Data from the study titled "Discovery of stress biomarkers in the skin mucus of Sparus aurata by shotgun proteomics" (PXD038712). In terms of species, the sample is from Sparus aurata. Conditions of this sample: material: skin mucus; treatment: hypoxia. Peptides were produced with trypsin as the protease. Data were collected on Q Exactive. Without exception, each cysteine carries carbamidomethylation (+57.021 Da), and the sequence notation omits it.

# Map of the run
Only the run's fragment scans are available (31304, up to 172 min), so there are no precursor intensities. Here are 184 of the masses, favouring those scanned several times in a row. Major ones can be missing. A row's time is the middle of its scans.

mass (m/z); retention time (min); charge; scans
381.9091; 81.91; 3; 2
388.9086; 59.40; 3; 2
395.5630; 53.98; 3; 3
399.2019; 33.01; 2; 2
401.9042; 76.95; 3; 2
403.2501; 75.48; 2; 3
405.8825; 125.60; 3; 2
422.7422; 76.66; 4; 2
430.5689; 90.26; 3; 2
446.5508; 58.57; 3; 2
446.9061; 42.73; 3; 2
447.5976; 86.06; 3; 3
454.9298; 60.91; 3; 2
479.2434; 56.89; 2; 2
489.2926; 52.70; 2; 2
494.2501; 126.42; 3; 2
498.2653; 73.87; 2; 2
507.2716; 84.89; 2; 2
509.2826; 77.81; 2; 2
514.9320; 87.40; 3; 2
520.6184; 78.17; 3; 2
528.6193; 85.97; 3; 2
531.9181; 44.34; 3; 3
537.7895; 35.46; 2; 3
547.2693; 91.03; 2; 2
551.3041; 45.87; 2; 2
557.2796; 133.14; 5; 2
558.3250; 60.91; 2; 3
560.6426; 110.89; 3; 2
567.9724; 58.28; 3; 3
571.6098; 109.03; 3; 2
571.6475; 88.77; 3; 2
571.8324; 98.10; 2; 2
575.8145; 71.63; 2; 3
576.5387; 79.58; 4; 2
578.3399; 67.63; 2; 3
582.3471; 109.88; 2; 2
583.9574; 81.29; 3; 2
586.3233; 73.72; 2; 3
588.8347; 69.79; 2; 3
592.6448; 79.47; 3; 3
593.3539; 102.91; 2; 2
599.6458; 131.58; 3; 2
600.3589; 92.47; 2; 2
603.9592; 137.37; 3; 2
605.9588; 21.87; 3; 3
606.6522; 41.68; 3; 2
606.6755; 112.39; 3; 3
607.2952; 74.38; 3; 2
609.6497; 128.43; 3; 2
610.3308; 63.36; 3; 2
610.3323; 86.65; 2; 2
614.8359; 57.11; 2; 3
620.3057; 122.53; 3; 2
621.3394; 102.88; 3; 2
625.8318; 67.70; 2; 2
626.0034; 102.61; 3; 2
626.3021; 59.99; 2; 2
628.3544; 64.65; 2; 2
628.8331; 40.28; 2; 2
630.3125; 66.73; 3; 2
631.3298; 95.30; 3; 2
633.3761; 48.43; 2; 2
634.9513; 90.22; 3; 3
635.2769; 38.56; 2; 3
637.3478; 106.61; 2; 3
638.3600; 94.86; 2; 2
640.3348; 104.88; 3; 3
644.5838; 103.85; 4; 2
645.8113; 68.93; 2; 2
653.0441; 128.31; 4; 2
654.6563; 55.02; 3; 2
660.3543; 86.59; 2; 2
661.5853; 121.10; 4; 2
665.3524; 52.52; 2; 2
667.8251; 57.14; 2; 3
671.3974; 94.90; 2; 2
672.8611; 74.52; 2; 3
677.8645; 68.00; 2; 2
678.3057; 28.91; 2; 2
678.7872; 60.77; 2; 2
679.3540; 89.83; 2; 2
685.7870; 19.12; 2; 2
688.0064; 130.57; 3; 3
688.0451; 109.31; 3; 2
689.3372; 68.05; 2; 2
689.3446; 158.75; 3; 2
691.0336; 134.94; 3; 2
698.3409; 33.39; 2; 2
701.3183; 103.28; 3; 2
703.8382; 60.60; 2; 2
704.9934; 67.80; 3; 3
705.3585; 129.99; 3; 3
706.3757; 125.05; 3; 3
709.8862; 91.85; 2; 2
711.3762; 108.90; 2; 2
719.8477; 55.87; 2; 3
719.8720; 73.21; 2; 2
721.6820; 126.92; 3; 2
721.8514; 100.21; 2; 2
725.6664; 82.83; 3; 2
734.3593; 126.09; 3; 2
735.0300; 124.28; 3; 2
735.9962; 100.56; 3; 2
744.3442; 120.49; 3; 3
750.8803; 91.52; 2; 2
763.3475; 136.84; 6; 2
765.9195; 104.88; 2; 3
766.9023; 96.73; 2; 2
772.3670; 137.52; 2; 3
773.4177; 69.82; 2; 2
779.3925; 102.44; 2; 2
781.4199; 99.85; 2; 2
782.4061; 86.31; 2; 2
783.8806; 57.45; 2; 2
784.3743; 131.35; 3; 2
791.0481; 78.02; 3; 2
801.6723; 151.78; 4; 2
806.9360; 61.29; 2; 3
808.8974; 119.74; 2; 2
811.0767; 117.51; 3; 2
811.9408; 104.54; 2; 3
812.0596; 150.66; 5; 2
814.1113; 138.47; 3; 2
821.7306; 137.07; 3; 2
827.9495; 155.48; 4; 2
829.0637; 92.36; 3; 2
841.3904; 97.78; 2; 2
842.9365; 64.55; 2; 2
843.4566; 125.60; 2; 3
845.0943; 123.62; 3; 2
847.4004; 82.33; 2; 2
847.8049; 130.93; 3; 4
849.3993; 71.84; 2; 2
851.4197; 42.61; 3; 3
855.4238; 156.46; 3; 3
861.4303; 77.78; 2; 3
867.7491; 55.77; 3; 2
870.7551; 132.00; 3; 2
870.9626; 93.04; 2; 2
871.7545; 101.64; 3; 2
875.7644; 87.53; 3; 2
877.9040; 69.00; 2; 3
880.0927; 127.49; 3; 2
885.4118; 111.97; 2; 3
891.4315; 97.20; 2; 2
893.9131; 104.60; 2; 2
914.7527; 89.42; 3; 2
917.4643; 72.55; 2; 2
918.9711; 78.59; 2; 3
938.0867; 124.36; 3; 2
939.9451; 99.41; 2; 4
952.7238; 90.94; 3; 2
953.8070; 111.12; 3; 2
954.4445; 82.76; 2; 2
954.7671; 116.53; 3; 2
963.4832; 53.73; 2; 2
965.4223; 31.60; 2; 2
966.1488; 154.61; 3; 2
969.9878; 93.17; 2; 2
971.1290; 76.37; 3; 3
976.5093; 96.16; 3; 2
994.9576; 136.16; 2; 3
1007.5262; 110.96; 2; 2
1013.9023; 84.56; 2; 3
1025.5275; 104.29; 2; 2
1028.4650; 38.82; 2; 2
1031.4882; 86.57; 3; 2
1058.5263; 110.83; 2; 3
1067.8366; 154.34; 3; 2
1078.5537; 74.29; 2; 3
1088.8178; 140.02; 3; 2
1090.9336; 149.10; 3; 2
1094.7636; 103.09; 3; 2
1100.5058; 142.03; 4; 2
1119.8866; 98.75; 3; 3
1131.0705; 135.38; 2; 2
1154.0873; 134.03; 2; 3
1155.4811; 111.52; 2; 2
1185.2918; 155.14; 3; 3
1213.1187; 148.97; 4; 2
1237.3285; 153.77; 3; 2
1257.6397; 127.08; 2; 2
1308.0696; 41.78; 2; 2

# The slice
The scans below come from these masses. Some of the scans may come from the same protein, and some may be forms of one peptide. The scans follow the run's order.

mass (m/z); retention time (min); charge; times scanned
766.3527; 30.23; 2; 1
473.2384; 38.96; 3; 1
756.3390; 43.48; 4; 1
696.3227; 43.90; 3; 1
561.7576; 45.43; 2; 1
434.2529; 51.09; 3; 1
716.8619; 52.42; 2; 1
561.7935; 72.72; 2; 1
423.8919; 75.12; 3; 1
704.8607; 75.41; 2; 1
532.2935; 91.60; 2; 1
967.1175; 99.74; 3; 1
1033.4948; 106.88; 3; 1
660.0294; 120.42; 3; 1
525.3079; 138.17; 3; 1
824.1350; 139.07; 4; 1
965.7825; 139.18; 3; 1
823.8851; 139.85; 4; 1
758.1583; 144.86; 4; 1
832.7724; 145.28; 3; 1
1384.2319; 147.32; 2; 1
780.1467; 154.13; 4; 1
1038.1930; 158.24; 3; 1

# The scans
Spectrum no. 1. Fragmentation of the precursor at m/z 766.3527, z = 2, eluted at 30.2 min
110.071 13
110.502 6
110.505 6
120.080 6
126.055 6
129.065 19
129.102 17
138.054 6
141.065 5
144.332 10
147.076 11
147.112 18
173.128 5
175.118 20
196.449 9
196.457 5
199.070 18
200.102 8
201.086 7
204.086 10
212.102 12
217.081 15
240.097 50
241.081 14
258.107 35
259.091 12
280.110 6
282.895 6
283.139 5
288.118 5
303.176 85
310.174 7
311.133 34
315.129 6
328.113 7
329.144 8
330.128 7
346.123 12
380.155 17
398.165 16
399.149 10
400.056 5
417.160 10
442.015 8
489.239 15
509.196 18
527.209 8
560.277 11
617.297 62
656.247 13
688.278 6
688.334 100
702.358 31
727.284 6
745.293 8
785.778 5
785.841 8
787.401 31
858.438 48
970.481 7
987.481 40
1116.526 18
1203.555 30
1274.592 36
Ranking: {"EQASEEAVAGAADQR": "99%"}
Peak identities:
688.334 y7+
303.176 y2+
617.297 y6+
240.097 b2-H2O+
858.438 y9+
987.481 y10+
1274.592 y13+
258.107 b2+
311.133 b3-H2O+
787.401 y8+
1203.555 y12+
175.118 y1+
129.065 int. AG
1116.526 y11+
199.070 int. SE-H2O
398.165 b4-H2O+
217.081 int. SE
489.239 y4+
241.081 b2-NH3+
656.247 b6-H2O+
346.123 int. SEE
259.091 int. EE
560.277 y5+
417.160 int. ASEE
399.149 b4-NH3+
200.102 int. QA
745.293 b7+
329.144 b3+
527.209 b5-H2O+
330.128 int. EEA
201.086 int. EA
328.113 int. SEE-H2O
727.284 b7-H2O+
315.129 int. ADQ
288.118 int. ASE

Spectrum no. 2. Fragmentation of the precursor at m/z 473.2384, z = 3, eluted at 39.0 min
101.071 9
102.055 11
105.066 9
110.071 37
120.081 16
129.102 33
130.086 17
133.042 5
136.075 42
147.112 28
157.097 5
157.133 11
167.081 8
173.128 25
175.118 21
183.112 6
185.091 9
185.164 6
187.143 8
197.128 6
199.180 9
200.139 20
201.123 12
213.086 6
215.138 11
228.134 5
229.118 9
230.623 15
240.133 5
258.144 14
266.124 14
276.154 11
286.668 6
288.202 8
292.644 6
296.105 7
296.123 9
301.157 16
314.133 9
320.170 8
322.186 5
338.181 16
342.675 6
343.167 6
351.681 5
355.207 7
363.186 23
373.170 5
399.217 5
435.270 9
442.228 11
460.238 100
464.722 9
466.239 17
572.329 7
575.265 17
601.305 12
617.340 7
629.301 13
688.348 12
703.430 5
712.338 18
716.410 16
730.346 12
Ranking: {"SLHQYTLDPSEK": "99%"}
Peak identities:
460.238 y4+
136.075 imm(Y)
110.071 imm(H)
129.102 y1-H2O+
147.112 y1+
173.128 a2+
363.186 y3+
712.338 b6-H2O+
466.239 b4+
130.086 y1-NH3+
575.265 y5+
338.181 b3+
230.623 y4++
258.144 y2-H2O+
266.124 int. HQ
629.301 b5+
601.305 a5+
730.346 b6+
201.123 b2+
688.348 y6+
102.055 imm(E)
276.154 y2+
442.228 y4-H2O+
215.138 int. TL
185.091 int. PS
314.133 int. PSE
101.071 imm(Q)
229.118 int. LD
296.123 int. PSE-H2O
167.081 int. PS-H2O
320.170 b3-H2O+
187.143 int. TL-CO
197.128 int. TL-H2O
183.112 b2-H2O+
213.086 int. DP
157.097 int. PS-CO

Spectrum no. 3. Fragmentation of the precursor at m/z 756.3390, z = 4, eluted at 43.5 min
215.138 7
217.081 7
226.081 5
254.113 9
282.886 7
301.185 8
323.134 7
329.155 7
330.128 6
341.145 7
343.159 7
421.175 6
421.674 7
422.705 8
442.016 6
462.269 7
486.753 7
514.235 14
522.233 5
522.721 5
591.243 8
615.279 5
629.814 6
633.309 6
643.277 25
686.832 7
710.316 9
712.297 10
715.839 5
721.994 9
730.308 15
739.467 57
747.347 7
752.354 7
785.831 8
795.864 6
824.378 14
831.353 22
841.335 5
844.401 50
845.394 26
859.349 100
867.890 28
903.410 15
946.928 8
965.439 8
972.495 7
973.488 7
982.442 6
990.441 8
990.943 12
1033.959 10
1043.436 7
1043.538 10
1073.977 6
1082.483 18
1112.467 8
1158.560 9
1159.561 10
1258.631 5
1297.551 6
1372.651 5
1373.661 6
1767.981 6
Ranking: {"RGDGQESEPSSSASGSMDVDAKPNSHSFR": "99%"}
Peak identities:
859.349 b8+
844.401 y7+
867.890 y16++
643.277 b6+
831.353 a8+
1082.483 y21++
730.308 b7+
903.410 y17++
824.378 y15++
514.235 b5+
990.943 y19++ isotope
712.297 b7-H2O+
1159.561 y10+ isotope
1033.959 y20++
1043.538 y9+
721.994 y21+++
1158.560 y10+
990.441 y19++
946.928 y18++
422.705 y7++
1112.467 b11-H2O+
752.354 y13++
217.081 int. ES
747.347 y6+
329.155 b3+
686.832 y12++
421.674 b8-H2O++ isotope
1043.436 b10+
486.753 y8++
972.495 y8+
421.175 b8-H2O++
1073.977 y21-NH3++
633.309 y5+
1373.661 y12+ isotope
795.864 y14++
330.128 int. DVD
841.335 b8-H2O+
1372.651 y12+
615.279 a6+

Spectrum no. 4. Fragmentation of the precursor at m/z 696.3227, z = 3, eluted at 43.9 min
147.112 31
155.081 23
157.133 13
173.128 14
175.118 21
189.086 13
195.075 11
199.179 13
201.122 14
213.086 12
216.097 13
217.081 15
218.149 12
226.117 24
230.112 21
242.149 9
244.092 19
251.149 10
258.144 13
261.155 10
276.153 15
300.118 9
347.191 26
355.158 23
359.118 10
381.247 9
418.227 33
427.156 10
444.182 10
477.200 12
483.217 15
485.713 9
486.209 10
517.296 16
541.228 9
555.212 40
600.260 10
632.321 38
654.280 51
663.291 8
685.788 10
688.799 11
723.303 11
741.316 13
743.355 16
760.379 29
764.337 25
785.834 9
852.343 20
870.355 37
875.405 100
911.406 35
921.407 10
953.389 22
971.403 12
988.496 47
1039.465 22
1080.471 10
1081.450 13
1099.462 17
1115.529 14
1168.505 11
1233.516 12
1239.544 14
Ranking: {"SDSHQVSETQIDQDVAAEK": "99%"}
Peak identities:
875.405 y8+
654.280 b6+
988.496 y9+
555.212 b5+
632.321 y6+
870.355 b8+
418.227 y4+
147.112 y1+
760.379 y7+
347.191 y3+
953.389 b9-H2O+
230.112 int. TQ
852.343 b8-H2O+
244.092 int. DQ
1099.462 b10+
743.355 y7-NH3+
517.296 y5+
217.081 int. SE
276.153 y2+
216.097 int. DQ-CO
741.316 b7+
1081.450 b10-H2O+
189.086 int. SE-CO
258.144 y2-H2O+
477.200 b9-H2O++
971.403 b9+
723.303 b7-H2O+
359.118 int. DQD
427.156 b4+
486.209 b9++
785.834 b14++
541.228 b10-H2O++
242.149 int. QI

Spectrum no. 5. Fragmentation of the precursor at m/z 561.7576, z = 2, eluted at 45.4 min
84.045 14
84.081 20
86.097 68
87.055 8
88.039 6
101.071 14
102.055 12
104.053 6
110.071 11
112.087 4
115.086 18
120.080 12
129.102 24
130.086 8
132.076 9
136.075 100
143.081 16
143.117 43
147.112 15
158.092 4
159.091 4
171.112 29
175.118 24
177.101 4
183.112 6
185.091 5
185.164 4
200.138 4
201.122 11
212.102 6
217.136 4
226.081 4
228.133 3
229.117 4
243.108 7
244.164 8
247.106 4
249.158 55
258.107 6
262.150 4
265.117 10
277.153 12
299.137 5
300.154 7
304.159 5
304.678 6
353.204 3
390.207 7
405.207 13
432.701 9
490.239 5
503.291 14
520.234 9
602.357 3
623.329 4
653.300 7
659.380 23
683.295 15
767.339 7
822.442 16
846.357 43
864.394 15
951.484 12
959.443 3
Ranking: {"YIYYDTER": "99%"}
Peak identities:
136.075 imm(Y)
86.097 imm(L/I)
249.158 a2+
846.357 y6+
175.118 y1+
683.295 y5+
84.045 imm(E-H2O)
405.207 y3+
102.055 imm(E)
277.153 b2+
520.234 y4+
88.039 imm(D)
304.159 y2+
158.092 y1-NH3+
112.087 imm(R-NH3)
959.443 y7+

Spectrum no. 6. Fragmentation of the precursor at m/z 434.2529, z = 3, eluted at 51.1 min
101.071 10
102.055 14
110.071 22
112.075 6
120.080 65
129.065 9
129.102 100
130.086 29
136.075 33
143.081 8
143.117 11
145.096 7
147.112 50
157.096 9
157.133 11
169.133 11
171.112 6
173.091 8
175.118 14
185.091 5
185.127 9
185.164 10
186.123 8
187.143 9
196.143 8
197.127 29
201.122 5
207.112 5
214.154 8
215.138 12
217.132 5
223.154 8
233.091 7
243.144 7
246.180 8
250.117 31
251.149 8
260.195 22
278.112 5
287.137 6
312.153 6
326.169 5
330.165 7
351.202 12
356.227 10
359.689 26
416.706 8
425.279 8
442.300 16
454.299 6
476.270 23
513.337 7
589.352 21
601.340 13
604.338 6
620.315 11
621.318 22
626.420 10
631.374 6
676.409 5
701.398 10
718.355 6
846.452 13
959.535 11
Ranking: {"VGGKLEDTQLIK": "99%"}
Peak identities:
129.102 a2+
147.112 y1+
130.086 y1-NH3+
260.195 y2+
102.055 imm(E)
601.340 y11++
846.452 y7+
959.535 y8+
356.227 int. GGKL
101.071 imm(Q)
157.096 b2+
187.143 y3++
186.123 a3+
243.144 int. GGK

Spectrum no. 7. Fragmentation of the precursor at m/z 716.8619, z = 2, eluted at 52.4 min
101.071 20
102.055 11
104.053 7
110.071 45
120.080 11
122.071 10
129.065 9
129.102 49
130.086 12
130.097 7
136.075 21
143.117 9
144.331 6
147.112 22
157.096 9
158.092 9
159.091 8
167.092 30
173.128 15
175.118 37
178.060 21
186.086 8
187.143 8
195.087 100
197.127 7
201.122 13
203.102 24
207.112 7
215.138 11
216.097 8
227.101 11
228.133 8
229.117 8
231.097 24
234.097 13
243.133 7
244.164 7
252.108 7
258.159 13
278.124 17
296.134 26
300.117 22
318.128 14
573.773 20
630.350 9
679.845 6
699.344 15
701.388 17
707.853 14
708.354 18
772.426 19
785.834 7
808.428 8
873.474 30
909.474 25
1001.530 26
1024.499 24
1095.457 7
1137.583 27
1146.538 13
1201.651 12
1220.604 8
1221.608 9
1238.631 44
Ranking: {"GHTLDTNSAFLTR": "99%"}
Peak identities:
195.087 b2+
110.071 imm(H)
1238.631 y11+
175.118 y1+
167.092 a2+
1137.583 y10+
296.134 b3+
909.474 y8+
1024.499 y9+
708.354 parent-H2O++ isotope
278.124 b3-H2O+
707.853 parent-H2O++
201.122 int. LD-CO
120.080 imm(F)
215.138 int. TL
158.092 y1-NH3+
1221.608 y11-NH3+
216.097 int. TN
187.143 int. TL-CO
808.428 y7+
229.117 int. LD
197.127 int. TL-H2O

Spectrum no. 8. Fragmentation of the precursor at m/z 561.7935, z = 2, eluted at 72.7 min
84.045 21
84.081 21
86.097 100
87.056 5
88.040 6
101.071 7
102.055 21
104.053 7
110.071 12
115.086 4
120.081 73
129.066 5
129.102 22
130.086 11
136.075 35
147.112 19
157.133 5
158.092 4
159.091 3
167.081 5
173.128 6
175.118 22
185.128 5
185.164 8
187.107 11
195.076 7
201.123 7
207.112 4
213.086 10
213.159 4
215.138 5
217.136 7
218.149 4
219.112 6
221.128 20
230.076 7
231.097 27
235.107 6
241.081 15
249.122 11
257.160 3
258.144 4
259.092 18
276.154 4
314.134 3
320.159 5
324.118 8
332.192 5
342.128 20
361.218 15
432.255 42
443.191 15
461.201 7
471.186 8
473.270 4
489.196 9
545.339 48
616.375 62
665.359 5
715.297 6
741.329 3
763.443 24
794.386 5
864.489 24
Ranking: {"EETFALASVR": "99%"}
Peak identities:
86.097 imm(L/I)
120.081 imm(F)
616.375 y6+
545.339 y5+
432.255 y4+
231.097 a2+
864.489 y8+
763.443 y7+
175.118 y1+
102.055 a1+
84.045 imm(E-H2O)
221.128 int. TF-CO
342.128 b3-H2O+
259.092 b2+
241.081 b2-H2O+
361.218 y3+
187.107 int. SV
249.122 int. TF
489.196 b4-H2O+
219.112 int. FA
320.159 int. TFA
185.128 int. AL
157.133 int. AL-CO
258.144 int. ASV
158.092 y1-NH3+
257.160 y2-NH3+

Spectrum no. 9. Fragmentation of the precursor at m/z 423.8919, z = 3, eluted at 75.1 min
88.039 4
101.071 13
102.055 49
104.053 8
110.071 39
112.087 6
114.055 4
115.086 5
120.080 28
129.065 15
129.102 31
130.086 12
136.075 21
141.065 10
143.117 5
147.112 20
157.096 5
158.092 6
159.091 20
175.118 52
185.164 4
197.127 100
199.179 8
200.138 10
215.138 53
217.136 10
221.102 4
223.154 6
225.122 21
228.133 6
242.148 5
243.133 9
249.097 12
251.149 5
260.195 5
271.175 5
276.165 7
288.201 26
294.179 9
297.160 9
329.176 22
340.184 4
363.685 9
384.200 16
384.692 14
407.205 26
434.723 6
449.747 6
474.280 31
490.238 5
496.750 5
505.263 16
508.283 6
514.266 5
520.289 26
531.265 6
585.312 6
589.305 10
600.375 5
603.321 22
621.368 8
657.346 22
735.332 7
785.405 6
Ranking: {"ELELQHIMTR": "99%"}
Peak identities:
215.138 a2+
175.118 y1+
102.055 a1+
110.071 imm(H)
520.289 y4+
407.205 y3+
657.346 y5+
329.176 y5++
225.122 b2-H2O+
384.200 y6-H2O++
505.263 y8-H2O++
384.692 y6-NH3++
101.071 imm(Q)
243.133 b2+
104.053 imm(M)
276.165 y2+
449.747 y7++
785.405 y6+
158.092 y1-NH3+
112.087 imm(R-NH3)
223.154 int. HI-CO
514.266 y8++
251.149 int. HI
242.148 int. LQ

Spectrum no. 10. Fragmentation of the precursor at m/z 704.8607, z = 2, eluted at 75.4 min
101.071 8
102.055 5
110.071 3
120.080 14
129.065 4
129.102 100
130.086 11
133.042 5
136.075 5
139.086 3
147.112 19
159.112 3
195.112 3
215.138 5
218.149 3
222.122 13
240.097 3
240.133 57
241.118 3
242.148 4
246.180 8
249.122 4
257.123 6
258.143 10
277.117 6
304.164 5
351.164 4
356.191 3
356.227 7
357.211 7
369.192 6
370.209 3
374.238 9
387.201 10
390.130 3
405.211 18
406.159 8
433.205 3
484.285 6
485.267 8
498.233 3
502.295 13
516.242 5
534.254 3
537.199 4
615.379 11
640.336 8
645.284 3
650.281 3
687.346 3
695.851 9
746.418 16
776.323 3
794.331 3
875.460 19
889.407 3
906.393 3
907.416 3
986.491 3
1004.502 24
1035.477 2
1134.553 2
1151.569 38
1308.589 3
Ranking: {"EKFEEMIQQVK": "99%"}
Peak identities:
129.102 y1-H2O+
240.133 b2-H2O+
1151.569 y9+
1004.502 y8+
147.112 y1+
875.460 y7+
405.211 b3+
746.418 y6+
120.080 imm(F)
502.295 y4+
615.379 y5+
130.086 y1-NH3+
258.143 b2+
387.201 b3-H2O+
695.851 parent-H2O++
374.238 y3+
101.071 imm(Q)
485.267 y4-NH3+
640.336 y10++
246.180 y2+
406.159 int. FEE
357.211 y3-NH3+
356.227 y3-H2O+
277.117 int. FE
257.123 int. QQ
484.285 y4-H2O+
516.242 b4-H2O+
102.055 a1+
537.199 int. FEEM
242.148 int. IQ
249.122 int. FE-CO
907.416 b7+
776.323 b6-H2O+
645.284 b5-H2O+
889.407 b7-H2O+
986.491 y8-H2O+
390.130 int. EEM
534.254 b4+
370.209 int. IQQ
794.331 b6+
356.191 int. QQV
241.118 b2-NH3+
1035.477 b8+
1134.553 y9-NH3+

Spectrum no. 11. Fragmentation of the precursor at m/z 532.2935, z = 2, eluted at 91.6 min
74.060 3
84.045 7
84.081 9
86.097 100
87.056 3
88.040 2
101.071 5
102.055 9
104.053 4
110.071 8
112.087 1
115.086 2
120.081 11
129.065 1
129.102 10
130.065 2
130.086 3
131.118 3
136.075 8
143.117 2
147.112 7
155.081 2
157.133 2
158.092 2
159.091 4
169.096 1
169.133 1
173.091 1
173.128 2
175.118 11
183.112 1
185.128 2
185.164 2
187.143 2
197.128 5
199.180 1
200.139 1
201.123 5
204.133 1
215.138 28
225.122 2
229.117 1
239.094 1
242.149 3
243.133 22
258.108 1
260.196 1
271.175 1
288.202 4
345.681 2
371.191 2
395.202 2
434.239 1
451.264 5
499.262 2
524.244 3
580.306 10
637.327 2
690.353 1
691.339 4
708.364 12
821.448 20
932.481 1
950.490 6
Ranking: {"LELQEYLR": "99%"}
Peak identities:
86.097 imm(L/I)
215.138 a2+
243.133 b2+
821.448 y6+
708.364 y5+
175.118 y1+
580.306 y4+
102.055 imm(E)
136.075 imm(Y)
84.045 imm(E-H2O)
950.490 y7+
451.264 y3+
101.071 imm(Q)
691.339 y5-NH3+
288.202 y2+
242.149 int. LQ
158.092 y1-NH3+
225.122 b2-H2O+
345.681 y5-H2O++
371.191 int. ELQ
112.087 imm(R-NH3)
932.481 y7-H2O+
271.175 y2-NH3+
690.353 y5-H2O+
258.108 int. QE
434.239 y3-NH3+

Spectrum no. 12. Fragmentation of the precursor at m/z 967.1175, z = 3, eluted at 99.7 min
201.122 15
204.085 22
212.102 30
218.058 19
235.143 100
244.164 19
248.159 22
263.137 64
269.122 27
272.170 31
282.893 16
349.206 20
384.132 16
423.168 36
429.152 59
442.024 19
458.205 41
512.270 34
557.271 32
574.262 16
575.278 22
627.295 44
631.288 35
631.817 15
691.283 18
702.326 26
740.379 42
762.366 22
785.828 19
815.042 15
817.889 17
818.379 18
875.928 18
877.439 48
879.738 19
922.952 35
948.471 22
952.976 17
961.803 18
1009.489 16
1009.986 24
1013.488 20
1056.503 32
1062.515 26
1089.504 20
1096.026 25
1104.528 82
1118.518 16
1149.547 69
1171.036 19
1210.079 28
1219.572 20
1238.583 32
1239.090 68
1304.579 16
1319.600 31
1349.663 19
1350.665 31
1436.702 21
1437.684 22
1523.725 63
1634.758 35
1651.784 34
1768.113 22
Ranking: none found

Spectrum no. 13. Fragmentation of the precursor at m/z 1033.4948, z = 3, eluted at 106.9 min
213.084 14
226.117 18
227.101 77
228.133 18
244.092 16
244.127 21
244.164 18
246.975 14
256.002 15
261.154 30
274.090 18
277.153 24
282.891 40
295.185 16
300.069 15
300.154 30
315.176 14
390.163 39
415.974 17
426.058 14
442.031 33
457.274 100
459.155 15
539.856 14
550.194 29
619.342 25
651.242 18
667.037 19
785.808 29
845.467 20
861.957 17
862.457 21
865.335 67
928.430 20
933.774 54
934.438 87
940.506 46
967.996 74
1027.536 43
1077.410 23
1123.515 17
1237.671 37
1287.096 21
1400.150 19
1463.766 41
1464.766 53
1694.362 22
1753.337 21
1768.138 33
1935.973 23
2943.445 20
Ranking: {"DALPEYCTVDPDMKPEPISPTGEVPVNK": "90%"}
Peak identities:
457.274 y4+
967.996 y18++
933.774 y25+++
1464.766 y14+ isotope
940.506 y9+
1027.536 y10+
1463.766 y14+
390.163 int. PEY
1237.671 y12+
300.154 b3+
261.154 y2+
550.194 int. PEYC
619.342 y12++
862.457 y16++ isotope
244.127 y2-NH3+
1400.150 y25++
651.242 int. PEYCT
861.957 y16++
459.155 int. DPDM

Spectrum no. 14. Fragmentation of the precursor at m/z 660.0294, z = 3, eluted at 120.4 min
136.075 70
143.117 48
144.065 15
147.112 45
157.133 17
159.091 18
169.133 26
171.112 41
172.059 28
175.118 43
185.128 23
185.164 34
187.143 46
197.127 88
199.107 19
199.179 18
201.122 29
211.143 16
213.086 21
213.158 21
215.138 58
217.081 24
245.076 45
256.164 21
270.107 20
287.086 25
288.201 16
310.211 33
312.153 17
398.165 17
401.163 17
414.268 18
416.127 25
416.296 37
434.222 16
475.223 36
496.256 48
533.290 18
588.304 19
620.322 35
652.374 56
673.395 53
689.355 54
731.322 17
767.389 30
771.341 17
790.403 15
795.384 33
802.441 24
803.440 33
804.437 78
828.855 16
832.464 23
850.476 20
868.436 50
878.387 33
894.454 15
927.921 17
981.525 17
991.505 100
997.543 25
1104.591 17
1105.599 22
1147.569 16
Ranking: {"LLRPGDPTFLTFSGETVK": "90%"}
Peak identities:
652.374 b6+
868.436 y8+
147.112 y1+
620.322 y6+
767.389 y7+
997.543 b9+
832.464 b8-H2O+
850.476 b8+
533.290 y5+
199.179 a2+
981.525 y9+

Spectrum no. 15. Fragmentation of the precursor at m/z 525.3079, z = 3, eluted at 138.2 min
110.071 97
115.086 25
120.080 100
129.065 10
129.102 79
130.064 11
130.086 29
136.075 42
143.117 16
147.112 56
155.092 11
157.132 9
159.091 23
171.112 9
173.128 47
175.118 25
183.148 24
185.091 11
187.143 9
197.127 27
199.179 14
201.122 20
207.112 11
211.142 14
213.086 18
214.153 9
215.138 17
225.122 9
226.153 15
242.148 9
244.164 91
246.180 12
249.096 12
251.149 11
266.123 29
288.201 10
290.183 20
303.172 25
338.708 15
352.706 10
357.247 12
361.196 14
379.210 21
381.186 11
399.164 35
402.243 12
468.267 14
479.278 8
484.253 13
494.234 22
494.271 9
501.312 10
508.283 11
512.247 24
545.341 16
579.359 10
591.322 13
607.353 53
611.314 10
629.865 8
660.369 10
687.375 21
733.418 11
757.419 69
Ranking: {"LLSHGVPLPDWLVK": "99%"}
Peak identities:
110.071 imm(H)
129.102 y1-H2O+
757.419 y6+
147.112 y1+
607.353 b6+
399.164 int. PDW
130.086 y1-NH3+
512.247 int. LPDW
159.091 imm(W)
379.210 y6++
545.341 y4+
199.179 a2+
246.180 y2+
508.283 b5+
381.186 int. SHGV
611.314 int. PDWLV
579.359 a6+
660.369 y5+
352.706 b7++

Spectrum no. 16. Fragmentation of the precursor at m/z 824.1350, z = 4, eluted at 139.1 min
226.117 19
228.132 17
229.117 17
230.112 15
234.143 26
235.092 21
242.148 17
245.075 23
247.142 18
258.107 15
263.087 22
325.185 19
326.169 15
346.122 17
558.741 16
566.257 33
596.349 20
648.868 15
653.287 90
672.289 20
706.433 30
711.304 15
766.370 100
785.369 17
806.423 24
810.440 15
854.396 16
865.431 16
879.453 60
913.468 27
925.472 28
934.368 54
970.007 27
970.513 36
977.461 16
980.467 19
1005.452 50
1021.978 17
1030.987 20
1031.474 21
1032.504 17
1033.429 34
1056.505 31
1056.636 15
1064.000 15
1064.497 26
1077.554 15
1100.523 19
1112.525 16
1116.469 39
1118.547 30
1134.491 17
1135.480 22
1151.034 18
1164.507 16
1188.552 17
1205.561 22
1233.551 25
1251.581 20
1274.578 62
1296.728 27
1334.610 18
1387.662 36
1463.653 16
Ranking: {"MMVDRDGEVTVTN(+0.98)DGATILSMMDVDHQIAK": "80%", "MMVDRDGEVTVTNDGATILSMMDVDHQIAK via the M+1 peak": "5%", "anything else": "15%"}
The extra dalton could be deamidation or an isotope peak.
Peak identities, taking the likeliest candidate:
1274.578 y11+
934.368 b8+
1116.469 b10-H2O+
1387.662 y12+
1033.429 b9+
1056.505 y9+
925.472 y8+
1233.551 b11+
245.075 b2-H2O+
1205.561 a11+
263.087 b2+
235.092 a2+
596.349 y5+
1030.987 y19++
980.467 y18++
1334.610 b12+
1021.978 y19-H2O++
1134.491 b10+
865.431 y16++
558.741 b10-H2O++
810.440 y7+
230.112 int. GAT

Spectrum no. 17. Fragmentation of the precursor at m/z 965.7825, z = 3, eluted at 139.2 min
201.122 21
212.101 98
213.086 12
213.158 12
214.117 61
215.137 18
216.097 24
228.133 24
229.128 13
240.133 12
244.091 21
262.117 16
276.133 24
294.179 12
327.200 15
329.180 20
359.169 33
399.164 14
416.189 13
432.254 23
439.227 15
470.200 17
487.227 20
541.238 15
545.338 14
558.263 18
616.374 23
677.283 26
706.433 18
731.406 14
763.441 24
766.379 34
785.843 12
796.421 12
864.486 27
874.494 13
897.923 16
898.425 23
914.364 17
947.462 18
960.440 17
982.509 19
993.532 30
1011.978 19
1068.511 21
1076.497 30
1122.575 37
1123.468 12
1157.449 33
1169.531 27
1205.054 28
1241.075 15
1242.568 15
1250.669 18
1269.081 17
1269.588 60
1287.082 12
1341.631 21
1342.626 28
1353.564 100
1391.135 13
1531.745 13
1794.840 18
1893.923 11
Relative to scan 8, this peptide measures about 1772.75 Da heavier. The peaks in common include scan 8's y4+, y5+, y6+, y7+ and y8+.
Ranking: {"PNFGAAWEEVGDENEKEETFALASVR": "98%"}
Peak identities:
212.101 b2+
1122.575 y10+
359.169 b3+
993.532 y9+
1076.497 y19++
1342.626 y24++
1205.054 y21++
1169.531 y20++
864.486 y8+
216.097 int. EN-CO
763.441 y7+
276.133 int. FGA
898.425 y16++ isotope
616.374 y6+
432.254 y4+
244.091 int. EN
487.227 b5+
1011.978 y18++
1250.669 y11+
1794.840 y16+
558.263 b6+
947.462 y17++
470.200 b5-NH3+
1269.081 y23++
262.117 int. NF
897.923 y16++
541.238 b6-NH3+
399.164 b4-NH3+
545.338 y5+
416.189 b4+
1391.135 y25-NH3++
1893.923 y17+

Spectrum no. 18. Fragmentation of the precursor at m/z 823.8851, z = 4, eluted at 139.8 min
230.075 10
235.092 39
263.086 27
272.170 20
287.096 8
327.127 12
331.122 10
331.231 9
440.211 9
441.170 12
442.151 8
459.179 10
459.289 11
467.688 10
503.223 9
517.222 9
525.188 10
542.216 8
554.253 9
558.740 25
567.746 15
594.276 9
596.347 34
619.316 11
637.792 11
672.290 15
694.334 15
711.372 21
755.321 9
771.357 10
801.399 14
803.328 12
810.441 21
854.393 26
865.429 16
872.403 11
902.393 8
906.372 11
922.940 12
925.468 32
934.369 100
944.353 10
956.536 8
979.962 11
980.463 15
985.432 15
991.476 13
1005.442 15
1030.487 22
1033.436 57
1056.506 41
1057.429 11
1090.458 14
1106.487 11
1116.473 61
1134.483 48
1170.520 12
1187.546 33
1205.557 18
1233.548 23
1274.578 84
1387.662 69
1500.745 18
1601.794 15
Ranking: {"MMVDRDGEVTVTNDGATILSMMDVDHQIAK": "99%"}
Peak identities:
934.369 b8+
1274.578 y11+
1387.662 y12+
1116.473 b10-H2O+
1033.436 b9+
1134.483 b10+
1056.506 y9+
235.092 a2+
596.347 y5+
1187.546 y10+
925.468 y8+
263.086 b2+
558.740 b10-H2O++
1233.548 b11+
1030.487 y19++
711.372 y6+
810.441 y7+
1500.745 y13+
1205.557 a11+
865.429 y16++
567.746 b10++
694.334 y12++
1005.442 a9+
980.463 y18++ isotope
1601.794 y14+
801.399 y14++
922.940 y17++
1170.520 y10-NH3+
637.792 y11++
906.372 a8+
1106.487 a10+
459.289 y4+
979.962 y18++
331.122 int. TND
230.075 int. ND
467.688 b8++
459.179 b8-NH3++
331.231 y3+
594.276 y10++
517.222 b9++
287.096 int. NDG

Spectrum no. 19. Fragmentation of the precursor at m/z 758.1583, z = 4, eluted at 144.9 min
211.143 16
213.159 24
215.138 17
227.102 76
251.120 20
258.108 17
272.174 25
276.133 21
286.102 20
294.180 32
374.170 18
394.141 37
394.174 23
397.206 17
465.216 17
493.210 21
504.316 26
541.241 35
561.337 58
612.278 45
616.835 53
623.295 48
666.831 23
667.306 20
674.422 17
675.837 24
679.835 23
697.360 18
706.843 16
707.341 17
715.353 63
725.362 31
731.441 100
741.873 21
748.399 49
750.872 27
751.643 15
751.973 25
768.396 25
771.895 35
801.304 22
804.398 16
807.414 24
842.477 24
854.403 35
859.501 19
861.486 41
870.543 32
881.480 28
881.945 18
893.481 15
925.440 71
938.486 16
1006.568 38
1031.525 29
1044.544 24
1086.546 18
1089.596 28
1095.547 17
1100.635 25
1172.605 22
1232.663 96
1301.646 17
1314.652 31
Ranking: {"LAPSRQDIYQEQLAAIPEFQGLGPLFK": "99%"}
Peak identities:
731.441 y7+
1232.663 y11+
715.353 b12++
561.337 y5+
616.835 y11++
1006.568 y9+
771.895 b13++
294.180 y2+
881.480 b8+
504.316 y4+
768.396 b7+
1044.544 b9+
807.414 b14++
842.477 y8-NH3+
1172.605 b10+
859.501 y8+
374.170 int. PEF
697.360 int. PSRQDI
674.422 y6+
707.341 b12-NH3++ isotope
1301.646 b11+
706.843 b12-NH3++

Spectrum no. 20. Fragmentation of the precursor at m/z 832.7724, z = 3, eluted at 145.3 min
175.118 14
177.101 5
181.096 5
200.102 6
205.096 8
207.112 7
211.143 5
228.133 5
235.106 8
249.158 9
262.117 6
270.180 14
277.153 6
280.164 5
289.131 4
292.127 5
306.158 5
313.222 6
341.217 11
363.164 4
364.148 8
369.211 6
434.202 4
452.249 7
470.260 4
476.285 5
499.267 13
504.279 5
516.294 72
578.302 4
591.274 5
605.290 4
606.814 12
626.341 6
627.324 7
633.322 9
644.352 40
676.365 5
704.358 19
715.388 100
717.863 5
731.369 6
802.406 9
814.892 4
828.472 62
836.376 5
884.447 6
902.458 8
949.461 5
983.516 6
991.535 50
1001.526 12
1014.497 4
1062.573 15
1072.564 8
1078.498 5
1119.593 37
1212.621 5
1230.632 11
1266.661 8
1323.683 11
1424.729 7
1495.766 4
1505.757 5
Ranking: {"LGVAYEAPTVATGFGAYLAQPLMR": "99%"}
Peak identities:
715.388 y6+
516.294 y4+
828.472 y7+
991.535 y8+
644.352 y5+
1119.593 y10+
704.358 b7+
1062.573 y9+
270.180 b3+
175.118 y1+
499.267 y4-NH3+
1001.526 b10+
341.217 b4+
1323.683 y12+
1230.632 b13+
249.158 int. YL-CO
633.322 b6+
205.096 int. GF
1266.661 y11+
364.148 int. AYE
235.106 int. AY
1072.564 b11+
902.458 b9+
627.324 y5-NH3+
207.112 int. AY-CO
1424.729 y13+
983.516 b10-H2O+
277.153 int. YL
262.117 int. GFG
369.211 int. APTV
884.447 b9-H2O+
200.102 int. AQ
313.222 a4+
306.158 y2+
504.279 b5+
1505.757 b16+
228.133 int. GVA
476.285 a5+
177.101 int. GF-CO
211.143 int. PL
676.365 a7+
292.127 int. GAY
1212.621 b13-H2O+
289.131 y2-NH3+
1495.766 y14+
470.260 int. PTVAT
363.164 int. TGFG

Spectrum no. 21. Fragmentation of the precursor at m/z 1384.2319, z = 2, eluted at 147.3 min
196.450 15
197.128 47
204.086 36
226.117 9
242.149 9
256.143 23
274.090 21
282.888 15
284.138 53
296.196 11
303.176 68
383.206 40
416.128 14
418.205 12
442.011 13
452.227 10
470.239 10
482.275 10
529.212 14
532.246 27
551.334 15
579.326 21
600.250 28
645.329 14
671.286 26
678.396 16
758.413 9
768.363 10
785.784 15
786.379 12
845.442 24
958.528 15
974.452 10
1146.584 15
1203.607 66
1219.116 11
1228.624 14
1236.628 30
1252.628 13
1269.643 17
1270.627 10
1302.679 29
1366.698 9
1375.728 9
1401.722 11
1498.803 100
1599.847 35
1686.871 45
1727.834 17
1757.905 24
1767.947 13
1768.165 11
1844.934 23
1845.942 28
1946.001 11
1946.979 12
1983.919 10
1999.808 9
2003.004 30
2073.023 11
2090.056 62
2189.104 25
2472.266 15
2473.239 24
Ranking: {"VPVPWVSGTSASTPVVGGMLSLINDQR": "99%"}
Peak identities:
1498.803 y14+
303.176 y2+
1203.607 y11+
2090.056 y21+
284.138 int. PW
197.128 b2+
1686.871 y16+
383.206 int. VPW
1599.847 y15+
2003.004 y20+
1236.628 y24++
1302.679 y12+
1845.942 y18+ isotope
532.246 y4+
2189.104 y22+
845.442 y7+
1757.905 y17+
1844.934 y18+
256.143 int. PW-CO
579.326 b5+
1269.643 b13+
678.396 b6+
2472.266 y24+
1146.584 y10+
958.528 y8+
551.334 a5+
645.329 y5+
418.205 y3+
2073.023 y21-NH3+
1946.001 y19+
296.196 b3+
482.275 int. VPWV
470.239 int. PWVS
758.413 y6+
1366.698 b14+

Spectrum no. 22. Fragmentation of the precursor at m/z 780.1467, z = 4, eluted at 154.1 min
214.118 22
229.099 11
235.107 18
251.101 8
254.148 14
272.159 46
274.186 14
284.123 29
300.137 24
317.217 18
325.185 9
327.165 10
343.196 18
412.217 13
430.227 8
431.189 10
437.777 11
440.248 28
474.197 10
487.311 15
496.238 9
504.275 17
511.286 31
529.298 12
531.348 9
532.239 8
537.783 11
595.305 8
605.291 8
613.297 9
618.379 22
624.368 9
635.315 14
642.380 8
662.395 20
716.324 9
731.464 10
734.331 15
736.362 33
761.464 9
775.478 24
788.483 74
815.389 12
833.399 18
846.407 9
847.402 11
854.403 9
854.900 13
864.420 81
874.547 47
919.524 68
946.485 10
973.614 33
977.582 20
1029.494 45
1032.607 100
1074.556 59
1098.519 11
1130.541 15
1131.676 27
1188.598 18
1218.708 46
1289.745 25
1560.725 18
Ranking: {"SFADALEVIPMALAENSGLNPIQTMTEVR": "90%"}
Peak identities:
864.420 y7+
1074.556 y9+
1029.494 y19-NH3++
736.362 y6+
440.248 int. PIQT
300.137 int. PMA
235.107 b2+
1188.598 y10+
833.399 b8+
343.196 int. IQT
504.275 y4+
734.331 b7+
635.315 y5+
274.186 y2+
815.389 b8-H2O+
537.783 y9++
474.197 b5-H2O+
946.485 b9+
846.407 y7-H2O+
613.297 int. PMALAE
716.324 b7-H2O+
325.185 int. LNP
605.291 b6+
Probable second peptide in the scan: ILAHNLIVVIASYFPADFTPEAHVSFDK (4+, m/z 779.41): y4+ 496.238, y5+ 595.305, b6+ 662.395, b7+ 775.478, b8+ 874.547, b9+ 973.614, y10+ 1130.541, y14+ 1560.725

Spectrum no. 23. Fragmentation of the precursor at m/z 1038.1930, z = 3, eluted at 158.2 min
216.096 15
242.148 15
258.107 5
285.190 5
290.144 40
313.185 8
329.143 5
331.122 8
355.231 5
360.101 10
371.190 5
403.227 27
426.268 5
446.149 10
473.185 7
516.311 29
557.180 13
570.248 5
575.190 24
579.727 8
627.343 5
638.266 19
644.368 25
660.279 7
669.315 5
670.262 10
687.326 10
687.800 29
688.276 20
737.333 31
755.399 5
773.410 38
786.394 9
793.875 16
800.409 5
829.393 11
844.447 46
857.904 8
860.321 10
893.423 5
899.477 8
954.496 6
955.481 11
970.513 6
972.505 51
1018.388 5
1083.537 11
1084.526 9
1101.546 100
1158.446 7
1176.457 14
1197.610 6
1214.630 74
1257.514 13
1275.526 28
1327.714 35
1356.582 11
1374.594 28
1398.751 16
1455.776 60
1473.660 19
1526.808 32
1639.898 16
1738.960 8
Ranking: {"SQDDEIGDGTTGVVVLAGALLEQAEQLLDR": "99%"}
Peak identities:
1101.546 y9+
1214.630 y10+
1455.776 y13+
972.505 y8+
844.447 y7+
290.144 y2+
773.410 y6+
1327.714 y11+
1526.808 y14+
516.311 y4+
1275.526 b13+
1374.594 b14+
403.227 y3+
644.368 y5+
575.190 b5+
688.276 b6+
1473.660 b15+
1639.898 y15+
1398.751 y12+
216.096 b2+
242.148 int. QL
1176.457 b12+
1257.514 b13-H2O+
557.180 b5-H2O+
1356.582 b14-H2O+
955.481 y8-NH3+
1083.537 y9-H2O+
446.149 b4+
860.321 b8+
670.262 b6-H2O+
360.101 int. DDE
1084.526 y9-NH3+
313.185 int. LAGA
331.122 b3+
1738.960 y16+
1158.446 b12-H2O+
660.279 a6+
473.185 int. DDEI
954.496 y8-H2O+
1197.610 y10-NH3+
627.343 y5-NH3+
371.190 int. LEQ
1018.388 b10+
329.143 int. EQA
355.231 int. QLL
258.107 int. EQ
755.399 y6-H2O+

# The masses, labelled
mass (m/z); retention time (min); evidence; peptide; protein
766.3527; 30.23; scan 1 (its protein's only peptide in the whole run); EQASEEAVAGAADQR; Phosphatidylinositol-4-phosphate 5-kinase, type I, alpha, a (A0A671VZU5) (rests on one peptide)
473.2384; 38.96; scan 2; SLHQYTLDPSEK; COPG2
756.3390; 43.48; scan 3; RGDGQESEPSSSASGSMDVDAKPNSHSFR; CASP3
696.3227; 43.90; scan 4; SDSHQVSETQIDQDVAAEK; FKBP15
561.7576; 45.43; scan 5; YIYYDTER; EIF3F
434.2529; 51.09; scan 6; VGGKLEDTQLIK; CCT5
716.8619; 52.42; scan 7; GHTLDTNSAFLTR; FLAD1
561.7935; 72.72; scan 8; EETFALASVR; COPG2
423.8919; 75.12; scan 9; ELELQHIMTR; CASP3
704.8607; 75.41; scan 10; EKFEEMIQQVK; CCT5
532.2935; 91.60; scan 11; LELQEYLR; NOP56
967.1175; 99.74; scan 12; no label; -
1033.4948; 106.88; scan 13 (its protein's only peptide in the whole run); DALPEYCTVDPDMKPEPISPTGEVPVNK; MRPL19 (rests on one peptide)
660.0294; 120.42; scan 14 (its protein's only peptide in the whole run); LLRPGDPTFLTFSGETVK; N-acyl-aromatic-L-amino acid amidohydrolase (A0A671TVW0) (rests on one peptide)
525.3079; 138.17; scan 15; LLSHGVPLPDWLVK; NUP160
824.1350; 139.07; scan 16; MMVDRDGEVTVTN(+0.98)DGATILSMMDVDHQIAK (uncertain); CCT5
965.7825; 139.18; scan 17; PNFGAAWEEVGDENEKEETFALASVR; COPG2
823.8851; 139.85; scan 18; MMVDRDGEVTVTNDGATILSMMDVDHQIAK; CCT5
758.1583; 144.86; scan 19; LAPSRQDIYQEQLAAIPEFQGLGPLFK; COPG2
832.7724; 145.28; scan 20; LGVAYEAPTVATGFGAYLAQPLMR; Proteasome subunit beta type-4 (A0A024CHG3)
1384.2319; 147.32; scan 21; VPVPWVSGTSASTPVVGGMLSLINDQR; TPP1
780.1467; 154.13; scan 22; SFADALEVIPMALAENSGLNPIQTMTEVR; CCT5
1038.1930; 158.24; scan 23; SQDDEIGDGTTGVVVLAGALLEQAEQLLDR; CCT5

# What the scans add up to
- Scans 2, 8, 17 and 19: 4 peptides of Coatomer subunit gamma (COPG2, A0A671Z1E9). These scans cover residues 561-572, 605-631 and 769-794 of its 873 residues.
- Scans 3 and 9: 2 peptides of Caspase-3 (CASP3, A0A671YFG9). These scans cover residues 17-45 and 234-243 of its 282 residues.
- Scans 6, 10, 16, 18, 22 and 23: 5 peptides of T-complex protein 1 subunit epsilon (CCT5, A0A671XH78). These scans cover residues 60-89, 97-126, 215-226, 283-293 and 450-478 of its 541 residues.